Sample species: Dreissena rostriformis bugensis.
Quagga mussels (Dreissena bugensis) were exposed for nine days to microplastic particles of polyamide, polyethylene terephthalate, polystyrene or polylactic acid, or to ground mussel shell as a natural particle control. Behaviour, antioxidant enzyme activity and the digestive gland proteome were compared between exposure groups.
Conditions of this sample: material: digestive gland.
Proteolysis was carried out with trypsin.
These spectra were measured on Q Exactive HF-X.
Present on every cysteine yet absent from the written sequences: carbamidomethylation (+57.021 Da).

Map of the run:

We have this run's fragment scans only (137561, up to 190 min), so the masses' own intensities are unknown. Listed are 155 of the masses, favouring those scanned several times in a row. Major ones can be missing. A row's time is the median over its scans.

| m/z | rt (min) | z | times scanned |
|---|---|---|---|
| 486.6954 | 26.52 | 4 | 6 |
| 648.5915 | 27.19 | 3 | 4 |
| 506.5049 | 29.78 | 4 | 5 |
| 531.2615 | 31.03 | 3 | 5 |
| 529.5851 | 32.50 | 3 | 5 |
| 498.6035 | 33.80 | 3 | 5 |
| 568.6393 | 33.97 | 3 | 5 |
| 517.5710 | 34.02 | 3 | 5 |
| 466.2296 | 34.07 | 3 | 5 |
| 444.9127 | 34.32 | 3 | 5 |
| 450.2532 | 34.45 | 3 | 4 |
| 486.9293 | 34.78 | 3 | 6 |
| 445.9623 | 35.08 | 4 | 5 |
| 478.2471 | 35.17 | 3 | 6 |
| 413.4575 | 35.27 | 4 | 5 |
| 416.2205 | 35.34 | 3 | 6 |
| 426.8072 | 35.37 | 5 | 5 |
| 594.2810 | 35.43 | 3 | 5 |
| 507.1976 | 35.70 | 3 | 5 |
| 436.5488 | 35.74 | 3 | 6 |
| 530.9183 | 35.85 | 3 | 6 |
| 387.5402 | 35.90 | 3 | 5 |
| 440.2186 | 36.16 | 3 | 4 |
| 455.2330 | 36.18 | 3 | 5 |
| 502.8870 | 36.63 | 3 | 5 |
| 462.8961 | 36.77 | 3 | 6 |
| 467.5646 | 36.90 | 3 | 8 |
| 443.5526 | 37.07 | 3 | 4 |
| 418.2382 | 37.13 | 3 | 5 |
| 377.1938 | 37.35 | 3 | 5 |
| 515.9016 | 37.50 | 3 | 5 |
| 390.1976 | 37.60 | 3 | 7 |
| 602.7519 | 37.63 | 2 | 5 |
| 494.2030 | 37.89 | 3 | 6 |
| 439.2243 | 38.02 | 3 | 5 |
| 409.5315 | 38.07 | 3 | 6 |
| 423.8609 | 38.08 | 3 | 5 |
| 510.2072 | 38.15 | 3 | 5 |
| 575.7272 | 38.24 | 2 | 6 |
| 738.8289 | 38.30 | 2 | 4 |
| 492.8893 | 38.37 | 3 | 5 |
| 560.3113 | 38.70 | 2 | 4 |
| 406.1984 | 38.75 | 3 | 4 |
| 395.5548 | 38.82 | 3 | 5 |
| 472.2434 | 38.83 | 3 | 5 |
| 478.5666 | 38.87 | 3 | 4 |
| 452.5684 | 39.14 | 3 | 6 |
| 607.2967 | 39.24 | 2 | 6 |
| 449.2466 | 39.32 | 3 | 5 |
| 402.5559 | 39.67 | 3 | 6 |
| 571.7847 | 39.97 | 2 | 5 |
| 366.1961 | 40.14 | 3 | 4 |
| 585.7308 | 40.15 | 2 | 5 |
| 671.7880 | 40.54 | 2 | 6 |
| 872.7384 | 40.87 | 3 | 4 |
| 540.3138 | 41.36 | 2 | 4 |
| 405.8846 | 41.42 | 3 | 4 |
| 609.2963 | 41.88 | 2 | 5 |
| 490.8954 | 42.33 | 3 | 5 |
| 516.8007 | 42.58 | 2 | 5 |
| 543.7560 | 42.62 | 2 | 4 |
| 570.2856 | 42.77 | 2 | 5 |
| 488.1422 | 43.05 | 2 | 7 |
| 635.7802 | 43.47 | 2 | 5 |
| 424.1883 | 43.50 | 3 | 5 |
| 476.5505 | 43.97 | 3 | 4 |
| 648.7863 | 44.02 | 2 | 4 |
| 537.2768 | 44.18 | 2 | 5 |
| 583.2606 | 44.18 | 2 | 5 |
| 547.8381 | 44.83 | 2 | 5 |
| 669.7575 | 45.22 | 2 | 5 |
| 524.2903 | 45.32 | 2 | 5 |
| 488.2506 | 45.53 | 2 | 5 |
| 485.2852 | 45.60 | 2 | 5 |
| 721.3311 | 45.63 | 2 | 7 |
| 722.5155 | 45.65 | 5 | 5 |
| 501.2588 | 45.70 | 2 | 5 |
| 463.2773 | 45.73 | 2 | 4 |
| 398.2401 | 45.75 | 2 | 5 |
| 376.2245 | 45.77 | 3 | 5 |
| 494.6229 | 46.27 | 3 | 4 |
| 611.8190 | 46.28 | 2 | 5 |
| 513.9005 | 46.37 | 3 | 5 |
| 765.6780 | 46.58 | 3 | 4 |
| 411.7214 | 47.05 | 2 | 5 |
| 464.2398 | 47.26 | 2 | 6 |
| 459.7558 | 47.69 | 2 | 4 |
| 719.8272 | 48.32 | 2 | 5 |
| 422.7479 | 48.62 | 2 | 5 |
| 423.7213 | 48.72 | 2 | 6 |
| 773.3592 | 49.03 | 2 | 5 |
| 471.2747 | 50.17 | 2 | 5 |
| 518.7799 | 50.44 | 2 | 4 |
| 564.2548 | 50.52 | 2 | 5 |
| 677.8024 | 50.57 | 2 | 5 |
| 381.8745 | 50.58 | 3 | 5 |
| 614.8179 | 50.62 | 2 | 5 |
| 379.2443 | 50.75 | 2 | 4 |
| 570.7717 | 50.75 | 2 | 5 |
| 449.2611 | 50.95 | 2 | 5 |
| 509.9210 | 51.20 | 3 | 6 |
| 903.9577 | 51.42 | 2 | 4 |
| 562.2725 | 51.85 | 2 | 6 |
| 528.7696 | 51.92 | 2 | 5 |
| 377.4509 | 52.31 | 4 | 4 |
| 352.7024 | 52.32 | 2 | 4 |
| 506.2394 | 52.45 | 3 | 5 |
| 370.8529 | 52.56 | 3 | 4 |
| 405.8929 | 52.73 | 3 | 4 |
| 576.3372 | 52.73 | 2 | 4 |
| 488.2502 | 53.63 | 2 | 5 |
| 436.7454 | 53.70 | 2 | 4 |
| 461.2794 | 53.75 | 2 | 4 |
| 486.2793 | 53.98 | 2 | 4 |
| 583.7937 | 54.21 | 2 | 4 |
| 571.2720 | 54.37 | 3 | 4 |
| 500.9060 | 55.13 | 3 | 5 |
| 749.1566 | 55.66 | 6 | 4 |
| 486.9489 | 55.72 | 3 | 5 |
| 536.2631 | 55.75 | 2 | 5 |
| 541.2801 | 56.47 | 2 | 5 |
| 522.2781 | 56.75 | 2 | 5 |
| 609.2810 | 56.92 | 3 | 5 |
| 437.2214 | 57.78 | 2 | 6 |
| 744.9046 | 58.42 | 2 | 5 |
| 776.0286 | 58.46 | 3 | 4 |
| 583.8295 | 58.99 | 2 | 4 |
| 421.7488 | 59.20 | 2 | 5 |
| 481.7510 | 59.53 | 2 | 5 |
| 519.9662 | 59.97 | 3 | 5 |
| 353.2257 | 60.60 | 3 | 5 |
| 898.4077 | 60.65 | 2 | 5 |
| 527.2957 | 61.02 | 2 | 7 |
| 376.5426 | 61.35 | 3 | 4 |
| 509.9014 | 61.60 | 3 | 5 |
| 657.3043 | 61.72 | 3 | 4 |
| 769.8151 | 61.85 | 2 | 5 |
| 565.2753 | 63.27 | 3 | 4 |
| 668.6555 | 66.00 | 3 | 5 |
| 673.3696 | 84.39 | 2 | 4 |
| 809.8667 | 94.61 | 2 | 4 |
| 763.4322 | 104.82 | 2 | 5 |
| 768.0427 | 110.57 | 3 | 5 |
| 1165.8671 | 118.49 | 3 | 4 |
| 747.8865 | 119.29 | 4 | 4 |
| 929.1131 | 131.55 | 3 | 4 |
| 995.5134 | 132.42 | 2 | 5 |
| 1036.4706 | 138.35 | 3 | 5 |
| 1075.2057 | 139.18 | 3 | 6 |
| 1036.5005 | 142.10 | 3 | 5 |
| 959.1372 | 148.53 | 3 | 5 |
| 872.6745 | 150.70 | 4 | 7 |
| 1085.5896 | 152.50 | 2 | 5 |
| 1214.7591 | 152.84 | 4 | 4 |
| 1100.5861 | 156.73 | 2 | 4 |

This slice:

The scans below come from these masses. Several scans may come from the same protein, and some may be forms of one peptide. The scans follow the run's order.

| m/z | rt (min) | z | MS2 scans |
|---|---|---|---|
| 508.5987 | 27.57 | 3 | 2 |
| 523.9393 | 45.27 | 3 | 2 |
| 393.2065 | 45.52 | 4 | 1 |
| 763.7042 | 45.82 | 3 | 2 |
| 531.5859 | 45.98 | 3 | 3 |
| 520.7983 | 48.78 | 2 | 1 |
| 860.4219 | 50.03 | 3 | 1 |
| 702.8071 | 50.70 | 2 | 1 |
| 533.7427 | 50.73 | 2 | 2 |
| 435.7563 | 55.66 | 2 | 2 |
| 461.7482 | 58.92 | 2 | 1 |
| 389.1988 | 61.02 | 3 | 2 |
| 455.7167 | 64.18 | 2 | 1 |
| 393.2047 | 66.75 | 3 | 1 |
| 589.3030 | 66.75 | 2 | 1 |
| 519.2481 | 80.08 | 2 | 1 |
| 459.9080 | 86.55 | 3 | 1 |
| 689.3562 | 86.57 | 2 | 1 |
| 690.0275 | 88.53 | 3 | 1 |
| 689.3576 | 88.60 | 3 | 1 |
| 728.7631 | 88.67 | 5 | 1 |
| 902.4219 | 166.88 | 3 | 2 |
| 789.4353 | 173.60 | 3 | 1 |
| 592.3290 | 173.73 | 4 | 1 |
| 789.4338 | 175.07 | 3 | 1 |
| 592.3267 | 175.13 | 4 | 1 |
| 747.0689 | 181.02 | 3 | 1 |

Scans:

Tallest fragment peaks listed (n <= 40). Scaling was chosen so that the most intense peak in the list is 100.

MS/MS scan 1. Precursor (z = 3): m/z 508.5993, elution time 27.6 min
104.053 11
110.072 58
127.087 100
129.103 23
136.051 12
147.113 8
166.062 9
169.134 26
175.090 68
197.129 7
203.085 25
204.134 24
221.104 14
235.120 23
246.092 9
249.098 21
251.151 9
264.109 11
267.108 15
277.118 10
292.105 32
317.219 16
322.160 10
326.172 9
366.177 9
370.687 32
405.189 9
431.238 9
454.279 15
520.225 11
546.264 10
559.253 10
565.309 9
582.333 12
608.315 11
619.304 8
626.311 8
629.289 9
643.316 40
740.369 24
Peak annotations: nothing assigned
Proposed peptides: unassigned

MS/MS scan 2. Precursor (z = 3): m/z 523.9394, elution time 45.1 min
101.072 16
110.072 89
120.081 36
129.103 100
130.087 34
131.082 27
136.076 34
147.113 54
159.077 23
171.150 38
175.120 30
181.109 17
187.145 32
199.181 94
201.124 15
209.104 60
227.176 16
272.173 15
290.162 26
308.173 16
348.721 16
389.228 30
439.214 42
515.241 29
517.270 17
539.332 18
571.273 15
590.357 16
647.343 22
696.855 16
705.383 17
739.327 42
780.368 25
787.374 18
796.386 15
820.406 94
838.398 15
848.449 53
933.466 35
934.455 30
Peak annotations: y1 147.11, y7 796.39, y10^2 571.27, y1-H2O 129.10, y1-NH3 130.09, a2 187.15, immonium H 110.07, immonium F 120.08
Proposed peptides:
1. ITTIHAHAFDTNTK | 0.60
2. other | 0.40
Source protein: Uncharacterized protein (DPMN_129634, A0A9D4H316, Dreissena polymorpha), if the peptide is right

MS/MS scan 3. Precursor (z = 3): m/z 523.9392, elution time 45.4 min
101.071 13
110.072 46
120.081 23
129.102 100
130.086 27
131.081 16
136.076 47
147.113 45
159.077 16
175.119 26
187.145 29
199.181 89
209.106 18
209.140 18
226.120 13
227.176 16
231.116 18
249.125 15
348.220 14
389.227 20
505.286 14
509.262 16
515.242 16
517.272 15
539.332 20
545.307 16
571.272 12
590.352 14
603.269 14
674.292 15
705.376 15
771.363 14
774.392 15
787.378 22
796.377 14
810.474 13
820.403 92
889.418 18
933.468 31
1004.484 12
Peak annotations: y1 147.11, y7 796.38, y9 1004.48, y10^2 571.27, y1-H2O 129.10, y1-NH3 130.09, a2 187.15, immonium H 110.07, immonium F 120.08
Proposed peptides:
1. ITTIHAHAFDTNTK | 0.90
Source protein: Uncharacterized protein (DPMN_129634, A0A9D4H316, Dreissena polymorpha)

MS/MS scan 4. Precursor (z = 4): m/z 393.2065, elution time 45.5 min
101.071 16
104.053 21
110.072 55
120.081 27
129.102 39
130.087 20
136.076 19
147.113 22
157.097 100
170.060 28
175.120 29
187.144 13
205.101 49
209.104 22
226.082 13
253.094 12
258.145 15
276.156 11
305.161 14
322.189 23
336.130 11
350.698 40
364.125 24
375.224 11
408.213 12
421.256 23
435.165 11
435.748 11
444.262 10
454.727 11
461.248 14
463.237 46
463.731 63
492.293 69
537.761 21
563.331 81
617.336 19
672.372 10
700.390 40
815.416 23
Peak annotations: y1 147.11, y1-H2O 129.10, y1-NH3 130.09, a2 187.14, immonium H 110.07, immonium F 120.08
Proposed peptides:
1. ITTIHAHAFDTNTK | 0.60
2. other | 0.40
Source protein: Uncharacterized protein (DPMN_129634, A0A9D4H316, Dreissena polymorpha), if the peptide is right

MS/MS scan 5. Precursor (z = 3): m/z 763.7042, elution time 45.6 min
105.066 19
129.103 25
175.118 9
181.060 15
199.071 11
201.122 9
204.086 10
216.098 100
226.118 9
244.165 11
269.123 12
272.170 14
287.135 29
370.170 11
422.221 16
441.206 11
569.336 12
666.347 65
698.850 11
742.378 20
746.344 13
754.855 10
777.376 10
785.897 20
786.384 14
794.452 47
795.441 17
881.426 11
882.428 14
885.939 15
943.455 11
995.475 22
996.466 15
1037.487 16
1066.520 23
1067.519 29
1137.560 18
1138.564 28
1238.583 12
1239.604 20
Peak annotations: y1 175.12, y2 272.17, y5 569.34, y7 794.45, y13^2 698.85, y14^2 742.38, y15^2 785.90, y17^2 885.94, y18^2 943.46, y20^2 1037.49, b2 216.10, y15-NH3^2 777.38, b2-NH3 199.07
Proposed peptides:
1. SQSTDSLSSGNSSEKPQPVTPR | 0.90
Source protein: A-kinase anchor protein 2 C-terminal domain-containing protein (DPMN_063964, A0A9D4CCS8, Dreissena polymorpha)

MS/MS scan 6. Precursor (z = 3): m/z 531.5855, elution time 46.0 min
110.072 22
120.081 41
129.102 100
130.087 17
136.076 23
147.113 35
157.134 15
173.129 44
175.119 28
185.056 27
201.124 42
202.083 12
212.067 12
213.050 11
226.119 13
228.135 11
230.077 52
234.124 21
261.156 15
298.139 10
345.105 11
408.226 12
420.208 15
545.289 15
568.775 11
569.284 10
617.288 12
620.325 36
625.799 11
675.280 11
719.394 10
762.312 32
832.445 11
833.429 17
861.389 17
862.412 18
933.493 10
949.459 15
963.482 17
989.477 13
Peak annotations: y1 147.11, y2 261.16, y3 408.23, y4 545.29, y8 989.48, y9^2 568.78, y10^2 625.80, b2 230.08, y1-H2O 129.10, y1-NH3 130.09, y10-NH3^2 617.29, b2-H2O 212.07, b2-NH3 213.05, a2 202.08, immonium H 110.07, immonium F 120.08
Proposed peptides:
1. DNINFSDNKHFNK | 0.99
Source protein: Ubiquitin carboxyl-terminal hydrolase (DPMN_104498, A0A9D4HD88, Dreissena polymorpha)

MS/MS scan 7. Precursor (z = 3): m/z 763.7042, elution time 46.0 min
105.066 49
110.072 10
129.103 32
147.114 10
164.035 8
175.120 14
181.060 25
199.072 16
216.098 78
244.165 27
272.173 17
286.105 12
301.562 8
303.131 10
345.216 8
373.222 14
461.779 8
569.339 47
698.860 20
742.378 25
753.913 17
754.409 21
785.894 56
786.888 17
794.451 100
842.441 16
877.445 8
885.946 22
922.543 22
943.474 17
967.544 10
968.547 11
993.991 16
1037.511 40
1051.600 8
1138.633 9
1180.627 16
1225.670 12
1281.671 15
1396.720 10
The same precursor as scan 5 and at about the same time. Shared peaks include that scan's y2, y5, y7, y13^2, y14^2, y15^2, y17^2 and y18^2.
Peak annotations: y1 175.12, y2 272.17, y3 373.22, y5 569.34, y7 794.45, y8 922.54, y8^2 461.78, y9 1051.60, y10 1138.63, y11 1225.67, y13 1396.72, y13^2 698.86, y14^2 742.38, y15^2 785.89, y16^2 842.44, y17^2 885.95, y18^2 943.47, y19^2 993.99, y20^2 1037.51, b2 216.10, b3 303.13, y17-NH3^2 877.45, b2-NH3 199.07, b3-NH3 286.11
Proposed peptides:
1. SQSTDSLSSGNSSEKPQPVTPR | 0.99
Source protein: A-kinase anchor protein 2 C-terminal domain-containing protein (DPMN_063964, A0A9D4CCS8, Dreissena polymorpha)

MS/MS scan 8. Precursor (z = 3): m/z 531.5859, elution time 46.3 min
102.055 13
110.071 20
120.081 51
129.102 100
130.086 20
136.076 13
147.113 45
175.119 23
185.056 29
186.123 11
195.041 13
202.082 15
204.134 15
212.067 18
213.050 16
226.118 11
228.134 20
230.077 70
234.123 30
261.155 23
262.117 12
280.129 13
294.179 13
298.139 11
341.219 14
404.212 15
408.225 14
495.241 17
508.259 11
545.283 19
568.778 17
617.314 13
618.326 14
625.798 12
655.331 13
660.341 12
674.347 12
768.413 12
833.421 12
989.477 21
The same precursor as scan 6 and at about the same time. The peaks in common include that scan's b2, y1, y2, y3, y4, y8, y9^2 and y10^2.
Peak annotations: y1 147.11, y2 261.16, y3 408.23, y4 545.28, y8 989.48, y8^2 495.24, y9^2 568.78, y10^2 625.80, b2 230.08, y1-H2O 129.10, y1-NH3 130.09, b2-H2O 212.07, b2-NH3 213.05, a2 202.08, internal-NI 228.13, internal-NF-CO 234.12, internal-NF 262.12, immonium H 110.07, immonium F 120.08
Proposed peptides:
1. DNINFSDNKHFNK | 0.99
Source protein: Ubiquitin carboxyl-terminal hydrolase (DPMN_104498, A0A9D4HD88, Dreissena polymorpha)

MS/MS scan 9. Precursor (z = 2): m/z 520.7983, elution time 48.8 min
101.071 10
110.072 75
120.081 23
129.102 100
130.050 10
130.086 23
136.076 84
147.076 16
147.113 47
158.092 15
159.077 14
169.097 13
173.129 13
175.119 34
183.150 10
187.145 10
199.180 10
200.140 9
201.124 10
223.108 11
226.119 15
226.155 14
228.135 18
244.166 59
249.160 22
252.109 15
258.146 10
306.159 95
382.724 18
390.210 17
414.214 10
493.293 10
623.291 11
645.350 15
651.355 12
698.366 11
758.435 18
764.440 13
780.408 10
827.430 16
Peak annotations: y1 147.11, y2 244.17, y7 764.44, y7^2 382.72, b3 414.21, b6 698.37, y1-H2O 129.10, y1-NH3 130.09, y2-H2O 226.16, b7-NH3 780.41, b7-H2O^2 390.21, a2 249.16, internal-NL-CO 200.14, internal-NL 228.14, internal-HN 252.11, immonium H 110.07, immonium Y 136.08
Proposed peptides:
1. YIHNLGVPK | 0.99
Source protein: Ubiquitin carboxyl-terminal hydrolase (DPMN_104498, A0A9D4HD88, Dreissena polymorpha)

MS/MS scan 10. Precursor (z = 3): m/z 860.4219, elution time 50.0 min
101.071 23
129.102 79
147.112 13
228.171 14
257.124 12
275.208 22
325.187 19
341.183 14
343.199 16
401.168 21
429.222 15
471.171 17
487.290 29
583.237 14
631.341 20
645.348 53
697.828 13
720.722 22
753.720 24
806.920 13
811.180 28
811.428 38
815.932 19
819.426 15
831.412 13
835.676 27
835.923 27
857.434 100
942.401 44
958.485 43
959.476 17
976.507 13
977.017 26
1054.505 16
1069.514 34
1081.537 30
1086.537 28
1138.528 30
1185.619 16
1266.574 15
Peak annotations: y1 147.11, y12 1266.57, y13^2 697.83, b9 1086.54, b10 1185.62, y1-H2O 129.10, b7-H2O 811.43, b9-NH3 1069.51, b15-NH3^2 835.92, a1 101.07
Proposed peptides:
1. QKE[Methyl]TLSQQEVQSSLSQSDDGKDK | 0.20
2. QKETLSQQE[Methyl]VQSSLSQSDDGKDK | 0.10
3. QK[Methyl]ETLSQQEVQSSLSQSDDGKDK | 0.05
4. other | 0.65
The peaks do not settle the modification site.
Source protein: Peptidase A2 domain-containing protein (DPMN_085601, A0A9D3YGD9, Dreissena polymorpha), if the peptide is right

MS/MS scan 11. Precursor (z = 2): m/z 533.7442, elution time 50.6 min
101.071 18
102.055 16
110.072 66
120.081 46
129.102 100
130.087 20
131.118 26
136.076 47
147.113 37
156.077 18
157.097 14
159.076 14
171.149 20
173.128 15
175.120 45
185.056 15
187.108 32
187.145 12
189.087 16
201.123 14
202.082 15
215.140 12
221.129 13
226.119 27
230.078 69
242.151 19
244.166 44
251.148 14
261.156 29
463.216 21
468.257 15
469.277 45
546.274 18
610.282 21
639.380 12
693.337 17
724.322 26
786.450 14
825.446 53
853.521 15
Relative to scan 6, this peptide measures about 526.26 Da lighter. The peaks in common include scan 6's b2, y1 and y2. Moved by the same mass: scan 6's y8 to 463.22 (y4 here).
Peak annotations: y1 147.11, y2 261.16, y4 463.22, y5 610.28, y6 724.32, b2 230.08, y1-H2O 129.10, y1-NH3 130.09, a2 202.08, immonium F 120.08
Proposed peptides:
1. DNINFSDNK | 0.99
Source protein: Ubiquitin carboxyl-terminal hydrolase (DPMN_104498, A0A9D4HD88, Dreissena polymorpha)

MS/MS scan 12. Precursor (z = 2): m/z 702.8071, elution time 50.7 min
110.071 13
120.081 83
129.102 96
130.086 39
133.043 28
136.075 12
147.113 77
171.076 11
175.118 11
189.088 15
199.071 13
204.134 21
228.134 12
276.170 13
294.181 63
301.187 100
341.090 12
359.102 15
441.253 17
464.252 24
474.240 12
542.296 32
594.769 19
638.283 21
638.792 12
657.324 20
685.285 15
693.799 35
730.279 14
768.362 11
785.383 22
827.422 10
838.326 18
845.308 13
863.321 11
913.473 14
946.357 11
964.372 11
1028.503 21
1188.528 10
Peak annotations: nothing assigned
Proposed peptides: unknown

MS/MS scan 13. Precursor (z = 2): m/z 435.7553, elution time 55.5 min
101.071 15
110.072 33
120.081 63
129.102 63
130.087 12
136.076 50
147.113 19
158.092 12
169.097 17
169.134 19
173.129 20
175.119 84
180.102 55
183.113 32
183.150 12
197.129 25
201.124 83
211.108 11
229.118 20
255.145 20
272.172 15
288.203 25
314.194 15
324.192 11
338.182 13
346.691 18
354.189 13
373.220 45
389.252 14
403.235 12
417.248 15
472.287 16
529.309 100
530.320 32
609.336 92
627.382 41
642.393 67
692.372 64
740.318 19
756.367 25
Peak annotations: y1 175.12, y2 272.17, y3 373.22, y4 472.29, y5 529.31, y6 642.39, b2 229.12, y1-NH3 158.09, y2-NH3 255.15, b2-H2O 211.11, b3-H2O 324.19, a2 201.12
Proposed peptides:
1. EVLGVTPR | 0.99
Source protein: NAD-dependent epimerase/dehydratase domain-containing protein (DPMN_002279, A0A9D4MJU6, Dreissena polymorpha)

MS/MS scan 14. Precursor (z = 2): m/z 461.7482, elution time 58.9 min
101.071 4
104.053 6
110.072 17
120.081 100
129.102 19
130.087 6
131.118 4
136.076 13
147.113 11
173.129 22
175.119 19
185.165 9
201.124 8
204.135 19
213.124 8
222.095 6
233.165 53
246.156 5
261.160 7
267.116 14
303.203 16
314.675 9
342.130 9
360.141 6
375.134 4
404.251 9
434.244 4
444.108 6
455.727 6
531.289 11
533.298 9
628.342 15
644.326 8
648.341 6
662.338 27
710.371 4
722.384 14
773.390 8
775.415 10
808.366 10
Peak annotations: y1 147.11, y2 204.14, y3 303.20, y4 404.25, y5 533.30, y6 662.34, y7 775.42, b2 261.16, y1-H2O 129.10, y1-NH3 130.09, y6-H2O 644.33, a2 233.17, internal-TV-CO 173.13, internal-TV 201.12, internal-EET-H2O 342.13, internal-EET 360.14, immonium F 120.08
Proposed peptides:
1. FLEETVGK | 0.99
Source protein: Ubiquitin carboxyl-terminal hydrolase (DPMN_104498, A0A9D4HD88, Dreissena polymorpha)

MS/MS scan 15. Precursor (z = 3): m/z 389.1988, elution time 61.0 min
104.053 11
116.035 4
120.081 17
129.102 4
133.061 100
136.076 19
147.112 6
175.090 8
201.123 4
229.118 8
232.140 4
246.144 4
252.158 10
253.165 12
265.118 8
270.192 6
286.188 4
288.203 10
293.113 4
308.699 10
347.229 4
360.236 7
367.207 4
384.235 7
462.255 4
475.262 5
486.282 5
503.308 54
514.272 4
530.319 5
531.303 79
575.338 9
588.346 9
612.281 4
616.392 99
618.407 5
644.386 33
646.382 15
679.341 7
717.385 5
Peak annotations: y1 147.11, y3 360.24, y4 475.26, y5 588.35, y6 717.39, y1-H2O 129.10, y2-NH3 286.19, immonium Y 136.08
Proposed peptides:
1. DGLYELDGRK | 0.90
Source protein: Ubiquitin carboxyl-terminal hydrolase (DPMN_104498, A0A9D4HD88, Dreissena polymorpha)

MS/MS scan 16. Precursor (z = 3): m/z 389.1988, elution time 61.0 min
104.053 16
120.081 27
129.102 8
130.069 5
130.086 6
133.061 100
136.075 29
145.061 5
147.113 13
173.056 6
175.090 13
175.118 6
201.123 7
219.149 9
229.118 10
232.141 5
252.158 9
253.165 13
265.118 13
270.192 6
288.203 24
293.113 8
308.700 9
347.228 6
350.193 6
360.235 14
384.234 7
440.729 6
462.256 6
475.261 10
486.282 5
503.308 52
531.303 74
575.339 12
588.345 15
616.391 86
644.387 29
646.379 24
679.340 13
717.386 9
Same precursor as scan 15 and at about the same time. Shared peaks include that scan's y1, y3, y4, y5 and y6.
Peak annotations: y1 147.11, y3 360.24, y4 475.26, y5 588.35, y6 717.39, y7^2 440.73, b2 173.06, y1-H2O 129.10, y1-NH3 130.09, y6-H2O^2 350.19, a2 145.06, immonium Y 136.08
Proposed peptides:
1. DGLYELDGRK | 0.99
Source protein: Ubiquitin carboxyl-terminal hydrolase (DPMN_104498, A0A9D4HD88, Dreissena polymorpha)

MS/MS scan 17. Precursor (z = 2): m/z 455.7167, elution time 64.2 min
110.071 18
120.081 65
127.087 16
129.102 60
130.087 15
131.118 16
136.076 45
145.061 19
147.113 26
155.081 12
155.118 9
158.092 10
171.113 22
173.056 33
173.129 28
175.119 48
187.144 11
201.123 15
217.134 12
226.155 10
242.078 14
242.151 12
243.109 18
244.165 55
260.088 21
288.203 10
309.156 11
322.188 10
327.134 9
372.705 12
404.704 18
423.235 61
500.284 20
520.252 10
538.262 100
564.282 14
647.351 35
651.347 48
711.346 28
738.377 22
Peak annotations: y1 175.12, y2 322.19, y3 423.24, y4 538.26, y5 651.35, y6 738.38, b2 173.06, b3 260.09, y1-NH3 158.09, y4-H2O 520.25, b3-H2O 242.08, a2 145.06, internal-SL-CO 173.13, internal-SL 201.12, immonium F 120.08
Proposed peptides:
1. DGSLDTFR | 0.99
Source protein: Vitellogenin domain-containing protein (DPMN_192633, A0A9D4BFA6, Dreissena polymorpha)

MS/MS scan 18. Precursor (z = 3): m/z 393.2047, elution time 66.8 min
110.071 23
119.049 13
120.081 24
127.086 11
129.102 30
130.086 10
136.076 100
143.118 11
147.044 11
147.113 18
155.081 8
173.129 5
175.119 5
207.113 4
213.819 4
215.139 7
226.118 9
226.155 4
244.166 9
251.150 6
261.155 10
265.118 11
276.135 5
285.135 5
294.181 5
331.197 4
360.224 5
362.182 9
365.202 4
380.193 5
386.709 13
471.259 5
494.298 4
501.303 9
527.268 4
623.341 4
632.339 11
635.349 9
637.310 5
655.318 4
Peak annotations: y1 147.11, y2 261.16, y3 360.22, y5 635.35, y6^2 386.71, y1-H2O 129.10, y1-NH3 130.09, y4-NH3 471.26, a2 265.12, internal-LH 251.15, internal-FQ 276.14, internal-HF 285.14, internal-ELH-H2O 362.18, internal-ELH 380.19, immonium H 110.07, immonium F 120.08, immonium Y 136.08
Proposed peptides:
1. YELHFQVNK | 0.99
Source protein: Vitellogenin domain-containing protein (DPMN_192633, A0A9D4BFA6, Dreissena polymorpha)

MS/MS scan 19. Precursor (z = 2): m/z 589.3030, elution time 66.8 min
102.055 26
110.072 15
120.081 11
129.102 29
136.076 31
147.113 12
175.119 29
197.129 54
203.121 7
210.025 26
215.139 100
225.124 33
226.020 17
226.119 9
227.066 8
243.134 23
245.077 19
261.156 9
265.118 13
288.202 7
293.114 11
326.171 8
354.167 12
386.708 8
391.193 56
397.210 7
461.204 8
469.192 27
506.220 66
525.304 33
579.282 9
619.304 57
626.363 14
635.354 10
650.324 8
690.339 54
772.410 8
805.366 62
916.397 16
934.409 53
Same neutral mass as scan 18, in a different charge state and at about the same time. Recurring here: scan 18's y1, y2, y5 and y6^2.
Peak annotations: y1 147.11, y2 261.16, y5 635.35, y6 772.41, y6^2 386.71, b2 293.11, y1-H2O 129.10, a2 265.12, immonium E 102.06, immonium H 110.07, immonium F 120.08, immonium Y 136.08
Proposed peptides:
1. YELHFQVNK | 0.90
Source protein: Vitellogenin domain-containing protein (DPMN_192633, A0A9D4BFA6, Dreissena polymorpha)

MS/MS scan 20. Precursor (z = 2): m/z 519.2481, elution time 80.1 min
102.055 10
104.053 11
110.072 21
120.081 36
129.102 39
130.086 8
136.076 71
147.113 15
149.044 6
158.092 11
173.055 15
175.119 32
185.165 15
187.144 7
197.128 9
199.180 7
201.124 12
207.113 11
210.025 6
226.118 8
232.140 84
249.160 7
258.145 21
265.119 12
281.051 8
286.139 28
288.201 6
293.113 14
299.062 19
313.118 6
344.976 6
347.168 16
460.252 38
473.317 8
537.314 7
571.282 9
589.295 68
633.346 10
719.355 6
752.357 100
Compared with scan 15, this peptide measures about 128.09 Da lighter. Moved by the same mass: that scan's y3 to 232.14 (y2 here), y4 to 347.17 (y3 here), y5 to 460.25 (y4 here), y6 to 589.30 (y5 here).
Peak annotations: y1 175.12, y2 232.14, y3 347.17, y4 460.25, y5 589.30, y6 752.36, b2 173.06, b3 286.14, y1-NH3 158.09, y5-H2O 571.28, a3 258.15, internal-YE-CO 265.12, internal-YE 293.11, immonium E 102.06, immonium Y 136.08
Proposed peptides:
1. DGLYELDGR | 0.98
Source protein: Ubiquitin carboxyl-terminal hydrolase (DPMN_104498, A0A9D4HD88, Dreissena polymorpha)

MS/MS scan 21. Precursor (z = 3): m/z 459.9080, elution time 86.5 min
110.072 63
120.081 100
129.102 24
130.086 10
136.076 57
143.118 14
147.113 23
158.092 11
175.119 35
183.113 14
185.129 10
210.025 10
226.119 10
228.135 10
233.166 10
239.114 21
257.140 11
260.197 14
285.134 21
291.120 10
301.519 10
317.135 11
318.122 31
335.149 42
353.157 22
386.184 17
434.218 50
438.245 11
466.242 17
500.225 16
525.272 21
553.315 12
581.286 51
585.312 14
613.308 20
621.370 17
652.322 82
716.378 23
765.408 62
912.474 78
Peak annotations: y1 175.12, y2 335.15, y3 434.22, y4 581.29, y5 652.32, y6 765.41, y7 912.47, y8^2 525.27, b2 228.14, b4 466.24, b5 613.31, y1-NH3 158.09, y2-NH3 318.12, a4 438.25, a5 585.31, internal-IA 185.13, internal-TH 239.11, internal-HF-CO 257.14, internal-HF 285.13, internal-NTH 353.16, internal-THF 386.18, internal-NTHF 500.23, immonium H 110.07, immonium F 120.08
Proposed peptides:
1. INTHFIAFVCR | 0.99
Source protein: Ubiquitin carboxyl-terminal hydrolase (DPMN_104498, A0A9D4HD88, Dreissena polymorpha)

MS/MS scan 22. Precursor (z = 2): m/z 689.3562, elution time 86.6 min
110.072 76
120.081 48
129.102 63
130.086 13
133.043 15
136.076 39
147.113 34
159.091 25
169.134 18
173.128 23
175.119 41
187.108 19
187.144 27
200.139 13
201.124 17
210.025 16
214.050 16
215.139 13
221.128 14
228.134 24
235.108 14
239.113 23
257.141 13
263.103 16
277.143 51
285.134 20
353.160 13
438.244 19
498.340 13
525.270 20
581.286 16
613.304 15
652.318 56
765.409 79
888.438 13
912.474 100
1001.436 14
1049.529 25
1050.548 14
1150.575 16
Same neutral mass as scan 21, at another charge and at about the same time. Shared peaks include that scan's b2, b5, y1, y4, y5, y6, y7 and y8^2.
Peak annotations: y1 175.12, y4 581.29, y5 652.32, y6 765.41, y7 912.47, y8 1049.53, y8^2 525.27, y9 1150.58, b2 228.13, b5 613.30, a2 200.14, internal-TH 239.11, internal-HF-CO 257.14, internal-HF 285.13, immonium H 110.07, immonium F 120.08, immonium C(cam) 133.04
Proposed peptides:
1. INTHFIAFVCR | 0.99
Source protein: Ubiquitin carboxyl-terminal hydrolase (DPMN_104498, A0A9D4HD88, Dreissena polymorpha)

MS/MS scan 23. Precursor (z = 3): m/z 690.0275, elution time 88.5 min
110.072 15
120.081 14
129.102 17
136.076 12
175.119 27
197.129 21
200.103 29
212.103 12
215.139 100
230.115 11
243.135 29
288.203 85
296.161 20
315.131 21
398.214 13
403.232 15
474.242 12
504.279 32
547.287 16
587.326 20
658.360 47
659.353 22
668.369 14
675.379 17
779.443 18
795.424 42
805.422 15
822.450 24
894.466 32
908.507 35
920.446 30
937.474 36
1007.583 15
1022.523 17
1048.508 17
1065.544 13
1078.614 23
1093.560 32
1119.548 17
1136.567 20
Peak annotations: y1 175.12, y4 474.24, y5 587.33, y6 658.36, y7 795.42, y7^2 398.21, y8 908.51, y9 1007.58, y10 1078.61, b2 230.12, b2-H2O 212.10, b19-H2O^2 937.47, immonium H 110.07
Proposed peptides:
1. QTVGNACGTVAVIHALANNR with an M+2 precursor | 0.98
Source protein: Ubiquitin carboxyl-terminal hydrolase (DPMN_104498, A0A9D4HD88, Dreissena polymorpha)

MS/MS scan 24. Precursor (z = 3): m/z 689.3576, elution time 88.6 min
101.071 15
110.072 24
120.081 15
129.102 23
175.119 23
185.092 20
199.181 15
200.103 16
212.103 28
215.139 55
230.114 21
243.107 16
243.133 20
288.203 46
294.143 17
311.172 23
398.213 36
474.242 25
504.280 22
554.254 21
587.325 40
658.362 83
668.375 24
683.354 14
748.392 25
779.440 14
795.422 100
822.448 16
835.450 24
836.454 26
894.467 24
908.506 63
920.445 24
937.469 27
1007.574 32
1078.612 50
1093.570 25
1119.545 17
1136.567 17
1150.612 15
Peak annotations: y1 175.12, y4 474.24, y5 587.33, y6 658.36, y7 795.42, y7^2 398.21, y8 908.51, y9 1007.57, y10 1078.61, y13^2 668.38, y14^2 748.39, b2 230.11, b2-H2O 212.10, b3-H2O 311.17, b6-NH3 554.25, b19-H2O^2 937.47, a1 101.07, p-H2O^3 683.35, internal-GNA 243.11, immonium H 110.07
Proposed peptides:
1. QTVGNACGTVAVIHALANNR | 0.99
Source protein: Ubiquitin carboxyl-terminal hydrolase (DPMN_104498, A0A9D4HD88, Dreissena polymorpha)

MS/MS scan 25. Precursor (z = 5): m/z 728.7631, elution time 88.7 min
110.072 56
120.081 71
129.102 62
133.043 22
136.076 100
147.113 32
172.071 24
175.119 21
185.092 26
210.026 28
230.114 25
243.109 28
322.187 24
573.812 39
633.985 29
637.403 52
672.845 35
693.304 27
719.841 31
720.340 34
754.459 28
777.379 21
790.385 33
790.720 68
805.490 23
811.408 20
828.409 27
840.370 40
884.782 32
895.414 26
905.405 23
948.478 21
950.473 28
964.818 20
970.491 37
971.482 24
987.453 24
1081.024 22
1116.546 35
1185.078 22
Peak annotations: y1 147.11, y18^2 1081.02, y19^2 1116.55, y20^2 1185.08, y20^3 790.39, y23^3 884.78, y26^3 970.49, b2 230.11, y1-H2O 129.10, internal-GNA 243.11, internal-IHA 322.19, immonium H 110.07, immonium F 120.08, immonium C(cam) 133.04, y20^3 M+1 790.72
Proposed peptides:
1. QTVGNACGTVAVIHALANNRDNINFSDNKHFNK | 0.60
2. other | 0.40
Source protein: Ubiquitin carboxyl-terminal hydrolase (DPMN_104498, A0A9D4HD88, Dreissena polymorpha), if the peptide is right

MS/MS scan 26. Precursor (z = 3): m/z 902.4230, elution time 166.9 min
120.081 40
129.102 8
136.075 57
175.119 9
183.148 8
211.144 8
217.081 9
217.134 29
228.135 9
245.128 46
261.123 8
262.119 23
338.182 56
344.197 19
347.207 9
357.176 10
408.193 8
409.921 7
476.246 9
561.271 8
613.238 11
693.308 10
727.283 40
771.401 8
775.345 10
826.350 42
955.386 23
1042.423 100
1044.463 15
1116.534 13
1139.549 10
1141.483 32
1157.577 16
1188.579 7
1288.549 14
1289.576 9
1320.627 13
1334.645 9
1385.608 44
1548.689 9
Peak annotations: y1 175.12, y2 338.18, y4 613.24, y5 727.28, y6 826.35, y7 955.39, y8 1042.42, y9 1141.48, y10 1288.55, y11 1385.61, y11^2 693.31, y12 1548.69, b3 262.12, b6 561.27, b8 771.40, b12 1157.58, b13 1320.63, internal-PI-CO 183.15, internal-PI 211.14, internal-SE 217.08, internal-PF-CO 217.13, internal-PF 245.13, internal-YP 261.12, internal-PFV 344.20, internal-YPF 408.19, immonium F 120.08, immonium Y 136.08
Proposed peptides:
1. GGFLEGPISEGIYPFVSEVNCDYR | 0.99
Source protein: Vitellogenin domain-containing protein (DPMN_192633, A0A9D4BFA6, Dreissena polymorpha)

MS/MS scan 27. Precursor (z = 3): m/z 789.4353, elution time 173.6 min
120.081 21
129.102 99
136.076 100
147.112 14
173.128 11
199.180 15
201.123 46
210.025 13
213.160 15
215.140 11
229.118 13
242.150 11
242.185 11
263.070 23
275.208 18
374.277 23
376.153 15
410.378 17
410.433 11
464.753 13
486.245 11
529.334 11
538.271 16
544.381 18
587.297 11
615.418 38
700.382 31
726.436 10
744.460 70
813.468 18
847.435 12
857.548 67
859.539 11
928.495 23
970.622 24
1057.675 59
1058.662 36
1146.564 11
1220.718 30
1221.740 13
Peak annotations: y1 147.11, y2 275.21, y3 374.28, y5 544.38, y6 615.42, y7 744.46, y8 857.55, y9 970.62, y10 1057.68, y10^2 529.33, y11 1220.72, b2 229.12, b5 587.30, b6 700.38, b7 813.47, b8 928.50, b8^2 464.75, b9^2 538.27, b10 1146.56, y1-H2O 129.10, y7-H2O 726.44, a2 201.12, internal-IV 213.16, internal-TI 215.14, internal-AGI 242.15, internal-LK 242.19, internal-DM[Oxidation] 263.07, internal-LDM[Oxidation] 376.15, immonium Y 136.08
Proposed peptides:
1. DLKETILDM[Oxidation]AYSLIEAGIVKK | 0.99
Source protein: NAD-dependent epimerase/dehydratase domain-containing protein (DPMN_002279, A0A9D4MJU6, Dreissena polymorpha)

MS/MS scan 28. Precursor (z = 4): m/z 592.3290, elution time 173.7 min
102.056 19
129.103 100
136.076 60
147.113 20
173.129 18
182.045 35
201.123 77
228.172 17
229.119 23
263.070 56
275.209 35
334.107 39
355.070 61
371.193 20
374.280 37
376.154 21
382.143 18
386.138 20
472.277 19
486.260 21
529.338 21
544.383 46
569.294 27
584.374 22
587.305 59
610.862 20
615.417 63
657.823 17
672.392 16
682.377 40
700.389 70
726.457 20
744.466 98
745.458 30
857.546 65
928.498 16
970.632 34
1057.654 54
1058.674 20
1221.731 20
Same neutral mass as scan 27, at another charge and at about the same time. Shared peaks include that scan's y3, y5, y6, y7, y8, y9, y10 and y10^2.
Peak annotations: y1 147.11, y2 275.21, y3 374.28, y5 544.38, y6 615.42, y7 744.47, y8 857.55, y9 970.63, y10 1057.65, y10^2 529.34, y11^2 610.86, b2 229.12, b4 486.26, b5 587.31, b6 700.39, b8 928.50, y1-H2O 129.10, y7-H2O 726.46, b5-H2O 569.29, b6-H2O 682.38, a2 201.12, a6 672.39, internal-VK 228.17, internal-DM[Oxidation] 263.07, internal-DM[Oxidation]A 334.11, internal-IEAG 371.19, internal-LDM[Oxidation] 376.15, internal-M[Oxidation]AY 382.14, internal-LKET 472.28, immonium E 102.06, immonium Y 136.08
Proposed peptides:
1. DLKETILDM[Oxidation]AYSLIEAGIVKK | 0.99
Source protein: NAD-dependent epimerase/dehydratase domain-containing protein (DPMN_002279, A0A9D4MJU6, Dreissena polymorpha)

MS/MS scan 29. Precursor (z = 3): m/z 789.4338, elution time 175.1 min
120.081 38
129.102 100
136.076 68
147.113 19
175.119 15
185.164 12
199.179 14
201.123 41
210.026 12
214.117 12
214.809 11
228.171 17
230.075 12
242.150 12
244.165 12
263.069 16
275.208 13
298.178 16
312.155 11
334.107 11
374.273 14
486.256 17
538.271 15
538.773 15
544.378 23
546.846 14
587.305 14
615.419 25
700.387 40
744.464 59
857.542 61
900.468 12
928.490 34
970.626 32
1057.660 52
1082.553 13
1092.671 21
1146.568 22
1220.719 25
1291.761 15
Same precursor as scan 27. Recurring here: scan 27's y3, y5, y6, y7, y8, y9, y10 and y11.
Peak annotations: y1 147.11, y2 275.21, y3 374.27, y5 544.38, y6 615.42, y7 744.46, y8 857.54, y9 970.63, y10 1057.66, y11 1220.72, y12 1291.76, b4 486.26, b5 587.31, b6 700.39, b8 928.49, b9^2 538.27, b10 1146.57, y1-H2O 129.10, a2 201.12, internal-VK 228.17, internal-AGI 242.15, internal-DM[Oxidation] 263.07, internal-DM[Oxidation]A 334.11, immonium Y 136.08, b9^2 M+1 538.77
Proposed peptides:
1. DLKETILDM[Oxidation]AYSLIEAGIVKK | 0.99
Source protein: NAD-dependent epimerase/dehydratase domain-containing protein (DPMN_002279, A0A9D4MJU6, Dreissena polymorpha)

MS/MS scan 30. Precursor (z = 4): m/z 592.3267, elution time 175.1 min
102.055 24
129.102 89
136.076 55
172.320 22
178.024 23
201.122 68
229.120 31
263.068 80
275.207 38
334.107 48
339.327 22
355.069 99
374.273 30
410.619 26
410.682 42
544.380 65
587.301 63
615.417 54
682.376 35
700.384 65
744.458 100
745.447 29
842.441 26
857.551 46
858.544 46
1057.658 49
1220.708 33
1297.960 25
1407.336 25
The same neutral mass as scan 29, at another charge and at about the same time. Shared peaks include scan 29's b5, b6, y2, y3, y5, y6, y7 and y10.
Peak annotations: y2 275.21, y3 374.27, y5 544.38, y6 615.42, y7 744.46, y10 1057.66, b2 229.12, b5 587.30, b6 700.38, y1-H2O 129.10, b6-H2O 682.38, a2 201.12, internal-DM[Oxidation] 263.07, internal-DM[Oxidation]A 334.11, immonium E 102.06, immonium Y 136.08
Proposed peptides:
1. DLKETILDM[Oxidation]AYSLIEAGIVKK | 0.99
Source protein: NAD-dependent epimerase/dehydratase domain-containing protein (DPMN_002279, A0A9D4MJU6, Dreissena polymorpha)

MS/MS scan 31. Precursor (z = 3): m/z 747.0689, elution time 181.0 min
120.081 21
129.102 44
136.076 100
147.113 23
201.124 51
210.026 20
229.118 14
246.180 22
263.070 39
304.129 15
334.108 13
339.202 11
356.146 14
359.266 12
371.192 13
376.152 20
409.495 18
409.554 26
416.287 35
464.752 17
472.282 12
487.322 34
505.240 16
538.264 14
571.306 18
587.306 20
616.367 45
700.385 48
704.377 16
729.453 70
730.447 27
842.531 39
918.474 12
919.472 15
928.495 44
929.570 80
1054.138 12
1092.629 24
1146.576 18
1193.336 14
Peak annotations: y1 147.11, y2 246.18, y3 359.27, y4 416.29, y5 487.32, y6 616.37, y7 729.45, y8 842.53, y9 929.57, y10 1092.63, b2 229.12, b5 587.31, b6 700.39, b8 928.50, b8^2 464.75, b9^2 538.26, b10 1146.58, y1-H2O 129.10, b3-H2O 339.20, a2 201.12, internal-DM[Oxidation] 263.07, internal-DM[Oxidation]A 334.11, internal-IEAG 371.19, internal-LDM[Oxidation] 376.15, immonium Y 136.08
Proposed peptides:
1. DLKETILDM[Oxidation]AYSLIEAGIVK with an M+1 precursor | 0.99
Source protein: NAD-dependent epimerase/dehydratase domain-containing protein (DPMN_002279, A0A9D4MJU6, Dreissena polymorpha)

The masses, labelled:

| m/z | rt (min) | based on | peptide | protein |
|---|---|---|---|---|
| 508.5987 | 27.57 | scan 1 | no label | - |
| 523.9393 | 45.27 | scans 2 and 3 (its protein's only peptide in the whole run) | ITTIHAHAFDTNTK | Uncharacterized protein (A0A9D4H316) (rests on one peptide) |
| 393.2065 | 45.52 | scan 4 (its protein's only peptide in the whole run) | ITTIHAHAFDTNTK (uncertain) | Uncharacterized protein (A0A9D4H316), if the peptide is right (rests on one peptide) |
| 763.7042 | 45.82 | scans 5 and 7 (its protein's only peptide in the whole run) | SQSTDSLSSGNSSEKPQPVTPR | A-kinase anchor protein 2 C-terminal domain-containing protein (A0A9D4CCS8) (rests on one peptide) |
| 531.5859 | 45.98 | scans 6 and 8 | DNINFSDNKHFNK | Ubiquitin carboxyl-terminal hydrolase (A0A9D4HD88) |
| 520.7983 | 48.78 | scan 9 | YIHNLGVPK | Ubiquitin carboxyl-terminal hydrolase (A0A9D4HD88) |
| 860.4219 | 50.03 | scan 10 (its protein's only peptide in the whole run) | QKE[Methyl]TLSQQEVQSSLSQSDDGKDK (only a guess) | Peptidase A2 domain-containing protein (A0A9D3YGD9), if the peptide is right (rests on one peptide) |
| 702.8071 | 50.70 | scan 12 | no label | - |
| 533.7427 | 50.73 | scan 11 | DNINFSDNK | Ubiquitin carboxyl-terminal hydrolase (A0A9D4HD88) |
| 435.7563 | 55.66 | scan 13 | EVLGVTPR | NAD-dependent epimerase/dehydratase domain-containing protein (A0A9D4MJU6) |
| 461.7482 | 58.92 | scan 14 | FLEETVGK | Ubiquitin carboxyl-terminal hydrolase (A0A9D4HD88) |
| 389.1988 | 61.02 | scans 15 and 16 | DGLYELDGRK | Ubiquitin carboxyl-terminal hydrolase (A0A9D4HD88) |
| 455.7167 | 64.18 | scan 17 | DGSLDTFR | Vitellogenin domain-containing protein (A0A9D4BFA6) |
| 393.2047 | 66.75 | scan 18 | YELHFQVNK | Vitellogenin domain-containing protein (A0A9D4BFA6) |
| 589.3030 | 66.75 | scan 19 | YELHFQVNK | Vitellogenin domain-containing protein (A0A9D4BFA6) |
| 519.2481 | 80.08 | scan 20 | DGLYELDGR | Ubiquitin carboxyl-terminal hydrolase (A0A9D4HD88) |
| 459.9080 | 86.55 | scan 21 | INTHFIAFVCR | Ubiquitin carboxyl-terminal hydrolase (A0A9D4HD88) |
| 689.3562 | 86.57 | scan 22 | INTHFIAFVCR | Ubiquitin carboxyl-terminal hydrolase (A0A9D4HD88) |
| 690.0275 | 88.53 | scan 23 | QTVGNACGTVAVIHALANNR with an M+2 precursor | Ubiquitin carboxyl-terminal hydrolase (A0A9D4HD88) |
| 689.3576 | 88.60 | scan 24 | QTVGNACGTVAVIHALANNR | Ubiquitin carboxyl-terminal hydrolase (A0A9D4HD88) |
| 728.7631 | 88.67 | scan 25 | QTVGNACGTVAVIHALANNRDNINFSDNKHFNK (uncertain) | Ubiquitin carboxyl-terminal hydrolase (A0A9D4HD88), if the peptide is right |
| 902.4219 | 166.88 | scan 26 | GGFLEGPISEGIYPFVSEVNCDYR | Vitellogenin domain-containing protein (A0A9D4BFA6) |
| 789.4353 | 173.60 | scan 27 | DLKETILDM[Oxidation]AYSLIEAGIVKK | NAD-dependent epimerase/dehydratase domain-containing protein (A0A9D4MJU6) |
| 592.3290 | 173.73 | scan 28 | DLKETILDM[Oxidation]AYSLIEAGIVKK | NAD-dependent epimerase/dehydratase domain-containing protein (A0A9D4MJU6) |
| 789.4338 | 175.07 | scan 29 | DLKETILDM[Oxidation]AYSLIEAGIVKK | NAD-dependent epimerase/dehydratase domain-containing protein (A0A9D4MJU6) |
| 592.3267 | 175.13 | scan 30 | DLKETILDM[Oxidation]AYSLIEAGIVKK | NAD-dependent epimerase/dehydratase domain-containing protein (A0A9D4MJU6) |
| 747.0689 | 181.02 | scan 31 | DLKETILDM[Oxidation]AYSLIEAGIVK with an M+1 precursor | NAD-dependent epimerase/dehydratase domain-containing protein (A0A9D4MJU6) |

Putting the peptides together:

- Scans 6, 8, 9, 11, 14, 15, 16, 20, 21, 22, 23 and 24: 8 peptides of Ubiquitin carboxyl-terminal hydrolase (DPMN_104498, A0A9D4HD88, Dreissena polymorpha). These scans cover residues 22-30, 87-127, 164-174 and 176-185 of its 211 residues. Scan 25 may belong here too.
- Scans 13, 27, 28, 29, 30 and 31: 3 peptides of NAD-dependent epimerase/dehydratase domain-containing protein (DPMN_002279, A0A9D4MJU6, Dreissena polymorpha). These scans cover residues 319-347 of its 450 residues.
- Scans 17, 18, 19 and 26: 3 peptides of Vitellogenin domain-containing protein (DPMN_192633, A0A9D4BFA6, Dreissena polymorpha). These scans cover residues 129-137, 234-257 and 1527-1534 of its 1555 residues.